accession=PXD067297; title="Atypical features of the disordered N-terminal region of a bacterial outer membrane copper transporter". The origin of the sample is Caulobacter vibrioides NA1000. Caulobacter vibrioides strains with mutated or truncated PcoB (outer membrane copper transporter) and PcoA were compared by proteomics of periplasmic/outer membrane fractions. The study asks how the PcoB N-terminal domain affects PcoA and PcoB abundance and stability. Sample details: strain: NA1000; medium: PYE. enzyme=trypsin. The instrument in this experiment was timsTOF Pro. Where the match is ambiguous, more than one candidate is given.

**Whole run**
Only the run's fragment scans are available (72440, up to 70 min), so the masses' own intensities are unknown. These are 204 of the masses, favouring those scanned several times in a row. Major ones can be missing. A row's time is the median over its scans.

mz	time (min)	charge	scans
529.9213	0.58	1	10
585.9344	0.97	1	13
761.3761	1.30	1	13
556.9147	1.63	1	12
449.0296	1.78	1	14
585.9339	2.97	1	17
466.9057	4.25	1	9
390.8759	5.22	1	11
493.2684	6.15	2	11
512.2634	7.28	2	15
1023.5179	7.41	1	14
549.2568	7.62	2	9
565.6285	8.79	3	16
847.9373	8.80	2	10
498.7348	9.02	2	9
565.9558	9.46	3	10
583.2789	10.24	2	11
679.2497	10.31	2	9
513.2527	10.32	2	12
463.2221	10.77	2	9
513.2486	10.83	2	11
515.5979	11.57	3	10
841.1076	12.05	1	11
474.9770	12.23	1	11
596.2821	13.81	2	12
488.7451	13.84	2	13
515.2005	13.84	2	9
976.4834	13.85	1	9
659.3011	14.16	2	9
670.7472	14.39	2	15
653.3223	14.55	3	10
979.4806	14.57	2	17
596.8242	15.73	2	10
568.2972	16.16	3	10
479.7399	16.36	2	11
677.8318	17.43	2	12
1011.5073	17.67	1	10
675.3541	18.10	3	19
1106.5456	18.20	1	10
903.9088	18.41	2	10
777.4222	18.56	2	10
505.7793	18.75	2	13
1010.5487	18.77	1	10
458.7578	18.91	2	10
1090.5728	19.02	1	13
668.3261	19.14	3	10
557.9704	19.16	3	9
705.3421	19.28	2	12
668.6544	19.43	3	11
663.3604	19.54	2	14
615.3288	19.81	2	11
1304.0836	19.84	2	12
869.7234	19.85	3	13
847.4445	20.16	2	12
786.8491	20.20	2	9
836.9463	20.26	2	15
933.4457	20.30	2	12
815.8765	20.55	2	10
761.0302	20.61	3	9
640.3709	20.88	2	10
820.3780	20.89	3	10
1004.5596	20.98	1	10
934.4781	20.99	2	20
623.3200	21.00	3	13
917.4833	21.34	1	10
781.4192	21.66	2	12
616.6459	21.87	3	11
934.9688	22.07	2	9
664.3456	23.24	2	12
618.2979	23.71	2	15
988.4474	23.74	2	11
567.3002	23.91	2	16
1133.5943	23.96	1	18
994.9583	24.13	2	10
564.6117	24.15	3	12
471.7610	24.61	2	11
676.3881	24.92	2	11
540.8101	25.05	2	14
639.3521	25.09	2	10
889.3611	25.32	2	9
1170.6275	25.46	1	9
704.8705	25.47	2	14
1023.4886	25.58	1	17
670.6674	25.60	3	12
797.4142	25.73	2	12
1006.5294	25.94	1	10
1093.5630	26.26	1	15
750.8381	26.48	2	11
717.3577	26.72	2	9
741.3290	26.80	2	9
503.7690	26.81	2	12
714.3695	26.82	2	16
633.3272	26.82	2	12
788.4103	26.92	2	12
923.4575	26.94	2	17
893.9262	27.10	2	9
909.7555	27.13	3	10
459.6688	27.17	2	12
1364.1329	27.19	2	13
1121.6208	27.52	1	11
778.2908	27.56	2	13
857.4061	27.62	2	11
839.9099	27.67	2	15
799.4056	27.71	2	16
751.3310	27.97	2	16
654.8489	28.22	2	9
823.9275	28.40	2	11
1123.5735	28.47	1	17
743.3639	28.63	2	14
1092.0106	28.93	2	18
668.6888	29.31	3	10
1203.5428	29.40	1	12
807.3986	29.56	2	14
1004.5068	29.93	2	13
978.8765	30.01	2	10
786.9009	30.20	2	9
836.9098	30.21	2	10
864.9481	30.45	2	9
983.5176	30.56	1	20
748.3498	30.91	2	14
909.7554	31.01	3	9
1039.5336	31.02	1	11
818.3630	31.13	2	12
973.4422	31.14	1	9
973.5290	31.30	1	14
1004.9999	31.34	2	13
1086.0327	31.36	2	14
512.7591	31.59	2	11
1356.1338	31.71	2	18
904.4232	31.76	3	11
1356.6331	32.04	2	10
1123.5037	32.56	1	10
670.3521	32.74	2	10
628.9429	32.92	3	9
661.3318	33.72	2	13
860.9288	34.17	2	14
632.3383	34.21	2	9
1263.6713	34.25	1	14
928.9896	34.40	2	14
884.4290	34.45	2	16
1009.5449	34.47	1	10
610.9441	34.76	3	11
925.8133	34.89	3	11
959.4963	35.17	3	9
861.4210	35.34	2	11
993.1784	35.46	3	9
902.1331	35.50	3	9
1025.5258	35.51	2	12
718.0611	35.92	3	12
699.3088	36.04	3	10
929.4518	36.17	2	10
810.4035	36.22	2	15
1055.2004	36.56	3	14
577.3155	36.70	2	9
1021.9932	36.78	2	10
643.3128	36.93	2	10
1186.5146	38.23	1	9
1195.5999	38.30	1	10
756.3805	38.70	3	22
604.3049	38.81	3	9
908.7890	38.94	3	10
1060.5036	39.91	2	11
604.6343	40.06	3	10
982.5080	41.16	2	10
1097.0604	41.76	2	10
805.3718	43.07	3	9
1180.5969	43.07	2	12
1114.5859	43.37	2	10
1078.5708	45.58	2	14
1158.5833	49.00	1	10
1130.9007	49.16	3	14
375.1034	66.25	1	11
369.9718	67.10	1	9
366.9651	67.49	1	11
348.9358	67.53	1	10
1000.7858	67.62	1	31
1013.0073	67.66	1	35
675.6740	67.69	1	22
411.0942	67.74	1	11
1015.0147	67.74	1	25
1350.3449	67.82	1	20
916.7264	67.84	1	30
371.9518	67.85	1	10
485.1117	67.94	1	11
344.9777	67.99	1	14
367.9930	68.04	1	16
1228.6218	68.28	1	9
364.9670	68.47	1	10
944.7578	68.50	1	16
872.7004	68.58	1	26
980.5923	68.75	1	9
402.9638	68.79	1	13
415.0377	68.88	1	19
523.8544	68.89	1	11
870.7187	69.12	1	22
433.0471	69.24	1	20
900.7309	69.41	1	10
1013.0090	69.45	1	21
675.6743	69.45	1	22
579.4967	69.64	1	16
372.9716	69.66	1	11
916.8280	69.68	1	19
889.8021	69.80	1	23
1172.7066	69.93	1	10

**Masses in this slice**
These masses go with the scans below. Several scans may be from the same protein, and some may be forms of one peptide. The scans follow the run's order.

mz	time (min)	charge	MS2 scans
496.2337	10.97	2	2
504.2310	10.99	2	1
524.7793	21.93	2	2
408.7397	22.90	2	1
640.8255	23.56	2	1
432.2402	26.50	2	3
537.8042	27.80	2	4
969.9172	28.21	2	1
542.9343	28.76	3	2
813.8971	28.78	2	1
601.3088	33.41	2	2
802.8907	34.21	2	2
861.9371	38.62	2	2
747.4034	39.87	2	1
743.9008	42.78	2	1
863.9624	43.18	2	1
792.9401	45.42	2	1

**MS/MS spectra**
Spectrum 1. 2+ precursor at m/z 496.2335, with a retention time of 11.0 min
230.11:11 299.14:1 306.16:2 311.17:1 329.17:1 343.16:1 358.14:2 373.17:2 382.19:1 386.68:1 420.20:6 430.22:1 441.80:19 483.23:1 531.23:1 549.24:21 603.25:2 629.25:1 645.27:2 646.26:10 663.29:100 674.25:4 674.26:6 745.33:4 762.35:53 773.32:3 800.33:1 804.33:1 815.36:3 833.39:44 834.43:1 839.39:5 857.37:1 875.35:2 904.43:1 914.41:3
Annotated peaks: {"306.16": "y2 +MR", "420.20": "y3 +N", "549.24": "y4 +E", "663.29": "y5 +N", "762.35": "y6 +V", "833.39": "y7 +A", "904.43": "y8 +A", "230.11": "b3 +SAA", "531.23": "y4-H2O", "645.27": "y5-H2O", "646.26": "y5-NH3", "745.33": "y6-NH3", "311.17": "b4-H2O", "343.16": "internal VNE", "358.14": "internal NEN"}
Ranked matches:
1. SAAVNENMR [0.99]

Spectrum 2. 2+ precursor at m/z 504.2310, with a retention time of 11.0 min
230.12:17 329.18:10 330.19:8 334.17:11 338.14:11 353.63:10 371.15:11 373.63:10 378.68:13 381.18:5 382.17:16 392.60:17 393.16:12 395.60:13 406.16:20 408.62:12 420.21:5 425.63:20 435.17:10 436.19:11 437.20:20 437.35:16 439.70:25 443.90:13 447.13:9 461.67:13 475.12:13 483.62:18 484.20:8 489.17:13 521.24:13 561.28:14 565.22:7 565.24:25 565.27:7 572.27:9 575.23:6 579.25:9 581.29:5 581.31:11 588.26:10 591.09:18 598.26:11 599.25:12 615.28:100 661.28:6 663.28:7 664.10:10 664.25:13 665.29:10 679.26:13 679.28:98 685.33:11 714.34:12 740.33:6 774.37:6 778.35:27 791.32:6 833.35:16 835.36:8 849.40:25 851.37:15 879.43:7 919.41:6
Compared with scan 1, this peptide measures about 16.00 Da heavier. The peaks in common include scan 1's b3. Moved by the same mass: that scan's y3 to 436.19, y4 to 565.24, y5 to 679.28, y6 to 778.35, y7 to 849.40.
Annotated peaks: {"436.19": "y3 +NM[+15.9949]R", "565.24": "y4 +E", "679.28": "y5 +N", "778.35": "y6 +V", "849.40": "y7 +A", "230.12": "b3 +SAA", "329.18": "b4 +V", "572.27": "b6 +NE", "833.35": "b8 +NM[+15.9949]", "615.28": "y5-CH4SO", "661.28": "y5-H2O"}
Ranked matches:
1. SAAVNENM[+15.9949]R [0.99]

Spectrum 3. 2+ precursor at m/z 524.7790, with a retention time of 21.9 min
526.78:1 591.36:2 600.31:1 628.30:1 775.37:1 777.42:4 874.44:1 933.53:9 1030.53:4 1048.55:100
Annotated peaks: {"591.36": "y5", "777.42": "y7 +GE", "933.53": "y8 +R", "628.30": "b6", "775.37": "b7 +F", "874.44": "b8 +V", "600.31": "a6", "1048.55": "prec"}
Ranked matches:
1. DRGEGLFVR [0.90]

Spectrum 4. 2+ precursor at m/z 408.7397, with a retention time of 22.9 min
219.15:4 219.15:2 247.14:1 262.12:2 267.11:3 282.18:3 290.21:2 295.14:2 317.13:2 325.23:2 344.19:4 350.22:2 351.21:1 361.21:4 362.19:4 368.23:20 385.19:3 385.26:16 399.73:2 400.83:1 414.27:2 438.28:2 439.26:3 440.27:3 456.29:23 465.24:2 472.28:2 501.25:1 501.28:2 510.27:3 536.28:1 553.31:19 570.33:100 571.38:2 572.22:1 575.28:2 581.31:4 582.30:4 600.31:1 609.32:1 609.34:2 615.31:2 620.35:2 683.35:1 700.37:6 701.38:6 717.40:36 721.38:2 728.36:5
Annotated peaks: {"385.26": "y3 +PLR", "456.29": "y4 +A", "570.33": "y5 +N", "717.40": "y6 +F", "247.14": "b2 +VF", "368.23": "y3-NH3", "438.28": "y4-H2O", "439.26": "y4-NH3", "553.31": "y5-NH3", "700.37": "y6-NH3", "219.15": "a2", "399.73": "prec-H2O²⁺", "262.12": "internal FN", "282.18": "internal APL"}
Ranked matches:
1. VFNAPLR [0.98]

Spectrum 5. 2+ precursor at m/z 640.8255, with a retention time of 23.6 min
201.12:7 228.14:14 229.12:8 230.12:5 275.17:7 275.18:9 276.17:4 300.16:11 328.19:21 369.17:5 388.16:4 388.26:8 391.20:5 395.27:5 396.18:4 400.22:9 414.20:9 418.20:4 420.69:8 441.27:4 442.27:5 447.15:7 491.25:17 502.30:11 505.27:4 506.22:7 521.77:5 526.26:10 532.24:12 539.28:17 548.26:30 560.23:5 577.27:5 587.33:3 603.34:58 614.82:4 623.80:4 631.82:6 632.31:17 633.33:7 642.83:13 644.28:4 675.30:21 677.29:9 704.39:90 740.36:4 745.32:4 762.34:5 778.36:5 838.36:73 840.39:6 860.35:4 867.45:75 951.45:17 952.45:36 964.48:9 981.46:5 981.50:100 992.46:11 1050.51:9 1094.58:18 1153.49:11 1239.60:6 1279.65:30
Annotated peaks: {"275.18": "y3 +AGK", "388.26": "y4 +L", "502.30": "y5 +N", "603.34": "y6 +T", "704.39": "y7 +T", "867.45": "y8 +Y", "981.50": "y9 +N", "491.25": "y9²⁺", "1094.58": "y10 +I", "300.16": "b3 +ADI", "414.20": "b4 +N", "577.27": "b5 +Y", "964.48": "y9-NH3", "539.28": "y10-NH3²⁺", "560.23": "b5-NH3", "762.34": "b7-NH3", "631.82": "prec-H2O²⁺", "632.31": "prec-NH3²⁺", "400.22": "internal TNLA"}
Ranked matches:
1. ADINYTTNLAGK [0.99]
Probably mixed in: IDVIYQQEDR, charge 2, m/z 639.82; its peaks: b3 328.19, b4 441.27, y5 675.30, y6 838.36, y7 951.45

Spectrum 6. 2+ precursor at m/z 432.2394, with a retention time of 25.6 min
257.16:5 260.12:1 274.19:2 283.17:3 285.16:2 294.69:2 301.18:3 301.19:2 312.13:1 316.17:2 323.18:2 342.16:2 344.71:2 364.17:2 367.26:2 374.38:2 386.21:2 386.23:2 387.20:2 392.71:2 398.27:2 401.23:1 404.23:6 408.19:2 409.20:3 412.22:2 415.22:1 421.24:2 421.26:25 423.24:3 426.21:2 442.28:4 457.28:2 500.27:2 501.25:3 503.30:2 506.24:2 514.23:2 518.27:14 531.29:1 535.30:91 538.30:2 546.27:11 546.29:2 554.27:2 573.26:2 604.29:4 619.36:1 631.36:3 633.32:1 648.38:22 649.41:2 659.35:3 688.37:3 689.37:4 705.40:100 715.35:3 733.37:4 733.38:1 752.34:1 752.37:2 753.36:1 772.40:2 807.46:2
Annotated peaks: {"274.19": "y2 +VR", "421.26": "y3 +F", "535.30": "y4 +N", "648.38": "y5 +L", "705.40": "y6 +G", "689.37": "b7", "257.16": "y2-NH3", "404.23": "y3-NH3", "518.27": "y4-NH3", "631.36": "y5-NH3", "688.37": "y6-NH3", "573.26": "b6-NH3", "423.24": "prec-H2O²⁺", "285.16": "internal GLN"}
Ranked matches:
1. GTGLNFVR [0.99]

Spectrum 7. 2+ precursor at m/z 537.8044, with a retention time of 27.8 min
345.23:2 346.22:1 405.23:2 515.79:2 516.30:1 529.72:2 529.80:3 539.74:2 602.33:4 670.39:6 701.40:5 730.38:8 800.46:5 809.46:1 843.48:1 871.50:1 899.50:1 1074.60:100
Annotated peaks: {"345.23": "y3 +LGR", "670.39": "y6 +PLD", "405.23": "b3 +TFR", "730.38": "b6 +PLD", "843.48": "b7 +L", "809.46": "y7-NH3", "1074.60": "prec"}
Ranked matches:
1. TFRPLDLGR [0.90]

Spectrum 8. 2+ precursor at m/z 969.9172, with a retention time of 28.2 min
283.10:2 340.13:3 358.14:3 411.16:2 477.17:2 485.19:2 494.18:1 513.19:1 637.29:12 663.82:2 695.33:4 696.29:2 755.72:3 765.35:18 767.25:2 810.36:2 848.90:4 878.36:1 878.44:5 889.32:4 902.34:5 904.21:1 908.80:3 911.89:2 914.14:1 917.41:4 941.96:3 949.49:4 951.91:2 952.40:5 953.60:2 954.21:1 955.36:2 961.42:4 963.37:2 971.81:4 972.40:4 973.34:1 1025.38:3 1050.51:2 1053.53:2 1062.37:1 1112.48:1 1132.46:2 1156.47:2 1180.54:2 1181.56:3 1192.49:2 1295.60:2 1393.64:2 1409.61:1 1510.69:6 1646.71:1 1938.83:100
Annotated peaks: {"637.29": "y5", "765.35": "y6 +Q", "878.44": "y7 +L", "949.49": "y8 +A", "1050.51": "y9 +T", "1409.61": "y12 +DDE", "1510.69": "y13 +T", "358.14": "b3 +ENN", "889.32": "b8", "340.13": "b3-H2O", "411.16": "b4-H2O", "513.19": "b5-NH3", "973.34": "b9-NH3", "1156.47": "b11-H2O", "961.42": "prec-NH3²⁺", "1938.83": "prec"}
Ranked matches:
1. ENNATDDETALQFDAER [0.99]

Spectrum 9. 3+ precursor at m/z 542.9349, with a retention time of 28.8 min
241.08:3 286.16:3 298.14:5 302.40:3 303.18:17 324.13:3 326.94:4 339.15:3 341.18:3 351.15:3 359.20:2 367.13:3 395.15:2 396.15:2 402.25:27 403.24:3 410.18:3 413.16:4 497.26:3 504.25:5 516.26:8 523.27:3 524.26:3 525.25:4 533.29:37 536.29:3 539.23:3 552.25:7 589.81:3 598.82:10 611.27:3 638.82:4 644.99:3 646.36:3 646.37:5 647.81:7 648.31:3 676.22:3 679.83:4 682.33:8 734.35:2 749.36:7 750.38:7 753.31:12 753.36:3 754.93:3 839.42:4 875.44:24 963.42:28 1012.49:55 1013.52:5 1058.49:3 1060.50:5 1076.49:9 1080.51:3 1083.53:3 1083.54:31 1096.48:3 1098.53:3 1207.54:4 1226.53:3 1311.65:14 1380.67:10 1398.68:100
Annotated peaks: {"303.18": "y3 +AGR", "402.25": "y4 +V", "533.29": "y5 +M", "646.37": "y6 +L", "875.44": "y8 +DN", "1012.49": "y9 +H", "1083.53": "y10 +A", "598.82": "y11²⁺ +L", "1311.65": "y12 +D", "1398.68": "y13 +S", "749.36": "y14²⁺ +V", "286.16": "y3-NH3", "516.26": "y5-NH3", "589.81": "y11-H2O²⁺", "647.81": "y12-NH3²⁺", "1380.67": "y13-H2O", "298.14": "b3-H2O", "413.16": "b4-H2O", "734.35": "b7-H2O", "963.42": "b9-H2O", "1076.49": "b10-H2O", "1207.54": "b11-H2O"}
Ranked matches:
1. EVSDLAHDNLMVAGR [0.99]

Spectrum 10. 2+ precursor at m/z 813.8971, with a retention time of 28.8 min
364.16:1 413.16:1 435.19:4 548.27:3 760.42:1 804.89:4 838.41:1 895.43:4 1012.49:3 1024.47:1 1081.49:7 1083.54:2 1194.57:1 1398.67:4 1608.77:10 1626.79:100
Same neutral mass as scan 9, in a different charge state and at about the same time. The peaks in common include scan 9's y9, y10 and y13.
Annotated peaks: {"760.42": "y7", "1012.49": "y9 +HD", "1083.54": "y10 +A", "1398.67": "y13 +SDL", "413.16": "b4-H2O", "804.89": "prec-H2O²⁺", "1626.79": "prec"}
Ranked matches:
1. EVSDLAHDNLMVAGR [0.90]

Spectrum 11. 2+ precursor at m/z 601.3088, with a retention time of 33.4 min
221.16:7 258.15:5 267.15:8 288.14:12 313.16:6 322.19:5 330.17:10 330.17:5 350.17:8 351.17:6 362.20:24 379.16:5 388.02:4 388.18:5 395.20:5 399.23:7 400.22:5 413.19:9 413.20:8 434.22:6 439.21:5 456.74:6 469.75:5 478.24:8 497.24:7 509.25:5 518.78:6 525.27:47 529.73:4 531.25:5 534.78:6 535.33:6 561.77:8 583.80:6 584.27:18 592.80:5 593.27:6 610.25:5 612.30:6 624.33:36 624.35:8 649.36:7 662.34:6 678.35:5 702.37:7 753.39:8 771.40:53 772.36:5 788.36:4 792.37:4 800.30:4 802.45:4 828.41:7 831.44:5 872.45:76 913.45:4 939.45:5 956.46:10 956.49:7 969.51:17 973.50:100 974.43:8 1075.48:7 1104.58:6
Annotated peaks: {"362.20": "y3 +SQK", "525.27": "y4 +Y", "624.33": "y5 +V", "771.40": "y6 +F", "872.45": "y7 +T", "973.50": "y8 +T", "330.17": "b3 +DIT", "753.39": "y6-H2O", "956.46": "y8-NH3", "478.24": "y8-H2O²⁺", "413.20": "b4-H2O", "497.24": "internal FVYS"}
Ranked matches:
1. DITTFVYSQK [0.99]

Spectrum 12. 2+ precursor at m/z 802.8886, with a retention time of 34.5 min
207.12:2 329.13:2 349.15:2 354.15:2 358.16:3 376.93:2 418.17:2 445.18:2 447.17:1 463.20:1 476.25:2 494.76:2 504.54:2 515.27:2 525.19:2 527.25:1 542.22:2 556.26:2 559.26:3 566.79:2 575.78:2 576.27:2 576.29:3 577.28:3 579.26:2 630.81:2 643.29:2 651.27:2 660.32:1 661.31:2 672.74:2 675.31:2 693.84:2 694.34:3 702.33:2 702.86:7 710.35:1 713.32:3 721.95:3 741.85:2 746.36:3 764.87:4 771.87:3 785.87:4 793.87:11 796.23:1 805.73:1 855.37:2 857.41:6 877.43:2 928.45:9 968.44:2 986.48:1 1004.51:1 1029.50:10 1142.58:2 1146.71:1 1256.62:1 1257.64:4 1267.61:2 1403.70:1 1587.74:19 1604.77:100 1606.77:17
Annotated peaks: {"710.35": "y5", "857.41": "y6 +F", "928.45": "y7 +A", "1029.50": "y8 +T", "1142.58": "y9 +L", "1256.62": "y10 +N", "1403.70": "y11 +F", "349.15": "b3 +NSF", "463.20": "b4 +N", "576.27": "b5 +L", "693.84": "y11-NH3²⁺", "445.18": "b4-H2O", "559.26": "b5-NH3", "877.43": "b8-H2O", "793.87": "prec-H2O²⁺", "1604.77": "prec", "694.34": "y11-NH3²⁺ iso1"}
Ranked matches:
1. NSFNLTAFYEKDR [0.99]

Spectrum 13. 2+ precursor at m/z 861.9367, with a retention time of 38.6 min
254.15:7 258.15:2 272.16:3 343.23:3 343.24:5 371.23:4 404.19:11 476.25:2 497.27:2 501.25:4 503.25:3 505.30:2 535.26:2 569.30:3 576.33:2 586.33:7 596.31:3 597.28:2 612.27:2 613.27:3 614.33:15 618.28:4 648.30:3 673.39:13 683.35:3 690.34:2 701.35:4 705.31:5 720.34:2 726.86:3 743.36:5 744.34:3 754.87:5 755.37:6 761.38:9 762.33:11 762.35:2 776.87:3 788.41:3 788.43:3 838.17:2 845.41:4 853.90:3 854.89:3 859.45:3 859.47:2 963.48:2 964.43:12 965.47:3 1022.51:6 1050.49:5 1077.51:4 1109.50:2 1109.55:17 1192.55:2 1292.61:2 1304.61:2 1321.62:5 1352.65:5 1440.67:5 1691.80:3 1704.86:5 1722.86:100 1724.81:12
Annotated peaks: {"505.30": "y5", "576.33": "y6 +A", "673.39": "y7 +P", "788.41": "y8 +D", "859.45": "y9 +A", "1022.51": "y10 +Y", "1109.55": "y11 +S", "1352.65": "y13 +GW", "754.87": "y15²⁺ +GV", "272.16": "b3 +ITG", "371.23": "b4 +V", "614.33": "b6 +GW", "1050.49": "b10", "503.25": "y10-NH3²⁺", "254.15": "b3-H2O", "683.35": "b7-H2O", "343.24": "a4", "586.33": "a6", "1722.86": "prec", "755.37": "y15²⁺ iso1"}
Ranked matches:
1. ITGVGWSYADPASTLGK [0.99]

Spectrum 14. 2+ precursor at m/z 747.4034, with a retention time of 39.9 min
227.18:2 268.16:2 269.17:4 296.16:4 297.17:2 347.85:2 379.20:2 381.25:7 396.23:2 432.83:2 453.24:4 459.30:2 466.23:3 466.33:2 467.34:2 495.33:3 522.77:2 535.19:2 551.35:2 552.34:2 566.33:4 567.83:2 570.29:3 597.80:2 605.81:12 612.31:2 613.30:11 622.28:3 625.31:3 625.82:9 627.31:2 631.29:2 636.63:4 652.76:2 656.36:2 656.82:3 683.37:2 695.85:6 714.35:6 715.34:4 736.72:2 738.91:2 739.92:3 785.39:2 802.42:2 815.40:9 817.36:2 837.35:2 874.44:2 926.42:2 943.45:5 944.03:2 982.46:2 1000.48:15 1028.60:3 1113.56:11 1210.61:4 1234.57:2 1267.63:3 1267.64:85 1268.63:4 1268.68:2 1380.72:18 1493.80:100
Annotated peaks: {"379.20": "y3 +MTK", "466.23": "y4 +S", "613.30": "y5 +F", "714.35": "y6 +T", "815.40": "y7 +T", "943.45": "y8 +Q", "1000.48": "y9 +G", "1113.56": "y10 +I", "1210.61": "y11 +P", "605.81": "y11²⁺", "1267.64": "y12 +G", "1380.72": "y13 +L", "227.18": "b2 +LL", "381.25": "b4 +GP", "551.35": "b6 +IG", "1028.60": "b10", "926.42": "y8-NH3", "982.46": "y9-H2O", "625.31": "y12-H2O²⁺", "625.82": "y12-NH3²⁺", "1493.80": "prec", "268.16": "internal LGP"}
Ranked matches:
1. LLGPIGQTTFSMTK [0.99]

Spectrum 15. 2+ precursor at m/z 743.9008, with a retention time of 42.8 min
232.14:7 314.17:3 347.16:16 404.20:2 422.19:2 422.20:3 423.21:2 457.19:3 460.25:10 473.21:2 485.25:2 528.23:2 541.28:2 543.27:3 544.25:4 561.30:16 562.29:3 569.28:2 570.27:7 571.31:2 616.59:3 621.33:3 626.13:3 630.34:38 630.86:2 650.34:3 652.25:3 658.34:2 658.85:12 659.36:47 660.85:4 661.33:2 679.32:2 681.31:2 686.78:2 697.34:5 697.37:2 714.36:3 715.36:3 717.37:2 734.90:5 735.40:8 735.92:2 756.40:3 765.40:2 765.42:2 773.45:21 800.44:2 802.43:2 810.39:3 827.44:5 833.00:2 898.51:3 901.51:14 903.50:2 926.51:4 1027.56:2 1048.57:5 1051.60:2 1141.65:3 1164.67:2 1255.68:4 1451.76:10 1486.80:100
Annotated peaks: {"232.14": "y2 +GR", "347.16": "y3 +N[+0.9840]", "460.25": "y4 +L", "561.30": "y5 +T", "773.45": "y7 +IV", "901.51": "y8 +Q", "1048.57": "y9 +F", "630.34": "y11²⁺ +PN", "658.85": "y12²⁺ +G", "714.36": "b7", "827.44": "b8 +I", "926.51": "b9 +V", "1027.56": "b10 +T", "1255.68": "b12 +LN[+0.9840]", "621.33": "y11-H2O²⁺", "650.34": "y12-NH3²⁺", "422.20": "b5-NH3", "569.28": "b6-NH3", "697.34": "b7-NH3", "898.51": "a9", "734.90": "prec-H2O²⁺", "735.40": "prec-NH3²⁺", "1486.80": "prec"}
Ranked matches:
1. GLGPNFQIVTLN[+0.9840]GR [0.99]

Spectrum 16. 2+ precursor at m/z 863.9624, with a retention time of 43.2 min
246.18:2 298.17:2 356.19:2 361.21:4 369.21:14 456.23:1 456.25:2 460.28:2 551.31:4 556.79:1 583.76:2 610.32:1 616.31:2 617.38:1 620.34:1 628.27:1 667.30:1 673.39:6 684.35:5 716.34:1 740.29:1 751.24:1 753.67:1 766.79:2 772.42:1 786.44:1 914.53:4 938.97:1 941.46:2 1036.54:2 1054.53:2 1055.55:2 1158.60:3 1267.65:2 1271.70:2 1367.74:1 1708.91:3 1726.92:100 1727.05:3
Annotated peaks: {"246.18": "y2 +VK", "361.21": "y3 +D", "460.28": "y4 +V", "673.39": "y7 +GGV", "914.53": "y10 +GAL", "1158.60": "y12 +DE", "1271.70": "y13 +L", "298.17": "b3 +SPL", "369.21": "b4 +A", "456.25": "b5 +S", "684.35": "b7 +LD", "941.46": "b10 +EGA", "1054.53": "b11 +L", "1267.65": "b14 +GGV", "551.31": "b6-H2O", "1036.54": "b11-H2O", "1726.92": "prec"}
Ranked matches:
1. SPLASLDEGALGGVVDVK [0.99]

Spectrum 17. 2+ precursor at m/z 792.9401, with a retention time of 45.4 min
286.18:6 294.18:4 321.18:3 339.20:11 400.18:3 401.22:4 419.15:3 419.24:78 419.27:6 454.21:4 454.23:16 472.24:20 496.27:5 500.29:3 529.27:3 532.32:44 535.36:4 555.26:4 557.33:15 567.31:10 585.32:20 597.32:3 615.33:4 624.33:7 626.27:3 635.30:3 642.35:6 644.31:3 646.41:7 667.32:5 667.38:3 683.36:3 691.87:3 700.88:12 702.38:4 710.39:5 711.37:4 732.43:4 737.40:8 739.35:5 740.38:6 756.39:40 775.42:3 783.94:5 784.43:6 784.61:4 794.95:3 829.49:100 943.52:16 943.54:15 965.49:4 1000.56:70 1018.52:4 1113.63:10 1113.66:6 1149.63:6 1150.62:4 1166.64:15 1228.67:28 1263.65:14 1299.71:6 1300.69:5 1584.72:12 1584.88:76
Annotated peaks: {"419.24": "y3 +PFR", "532.32": "y4 +L", "829.49": "y7 +PSL", "943.54": "y8 +N", "1000.56": "y9 +G", "1113.63": "y10 +L", "557.33": "y10²⁺", "1228.67": "y11 +D", "1299.71": "y12 +A", "700.88": "y13²⁺ +T", "286.18": "b3 +LAT", "472.24": "b5 +AD", "585.32": "b6 +L", "642.35": "b7 +G", "756.39": "b8 +N", "1166.64": "b12", "691.87": "y13-H2O²⁺", "339.20": "b4-H2O", "454.23": "b5-H2O", "567.31": "b6-H2O", "784.43": "prec-NH3²⁺", "1584.88": "prec", "400.18": "internal DLGN"}
Ranked matches:
1. LATADLGNPSLLPFR [0.99]

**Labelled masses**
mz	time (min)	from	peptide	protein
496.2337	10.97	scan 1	SAAVNENMR	TonB-dependent receptor (A0A0H3C7B9)
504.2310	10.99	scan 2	SAAVNENM[+15.9949]R	TonB-dependent receptor (A0A0H3C7B9)
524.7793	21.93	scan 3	DRGEGLFVR	TonB-dependent receptor (A0A0H3C7B9)
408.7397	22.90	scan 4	VFNAPLR	TonB-dependent receptor (A0A0H3C7B9)
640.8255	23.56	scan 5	ADINYTTNLAGK	TonB-dependent receptor (A0A0H3C7B9)
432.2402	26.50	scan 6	GTGLNFVR	TonB-dependent receptor (A0A0H3C7B9)
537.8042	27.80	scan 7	TFRPLDLGR	TonB-dependent receptor (A0A0H3C7B9)
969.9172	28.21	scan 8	ENNATDDETALQFDAER	TonB-dependent receptor (A0A0H3C7B9)
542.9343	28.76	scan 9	EVSDLAHDNLMVAGR	TonB-dependent receptor (A0A0H3C7B9)
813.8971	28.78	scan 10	EVSDLAHDNLMVAGR	TonB-dependent receptor (A0A0H3C7B9)
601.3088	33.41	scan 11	DITTFVYSQK	TonB-dependent receptor (A0A0H3C7B9)
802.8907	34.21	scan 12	NSFNLTAFYEKDR	TonB-dependent receptor (A0A0H3C7B9)
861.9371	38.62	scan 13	ITGVGWSYADPASTLGK	TonB-dependent receptor (A0A0H3C7B9)
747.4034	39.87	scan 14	LLGPIGQTTFSMTK	TonB-dependent receptor (A0A0H3C7B9)
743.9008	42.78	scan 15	GLGPNFQIVTLN[+0.9840]GR	TonB-dependent receptor (A0A0H3C7B9)
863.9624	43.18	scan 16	SPLASLDEGALGGVVDVK	TonB-dependent receptor (A0A0H3C7B9)
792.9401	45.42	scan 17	LATADLGNPSLLPFR	TonB-dependent receptor (A0A0H3C7B9)

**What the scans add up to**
- Scans 1, 2, 3, 4, 5, 6, 7, 8, 9, 10, 11, 12, 13, 14, 15, 16 and 17: 15 peptides of TonB-dependent receptor (CCNA_01189, A0A0H3C7B9). These scans cover residues 87-94, 193-201, 204-226, 253-279, 332-348, 443-457, 489-502, 513-527, 533-549, 575-586, 660-666, 786-795 and 868-880 of its 966 residues.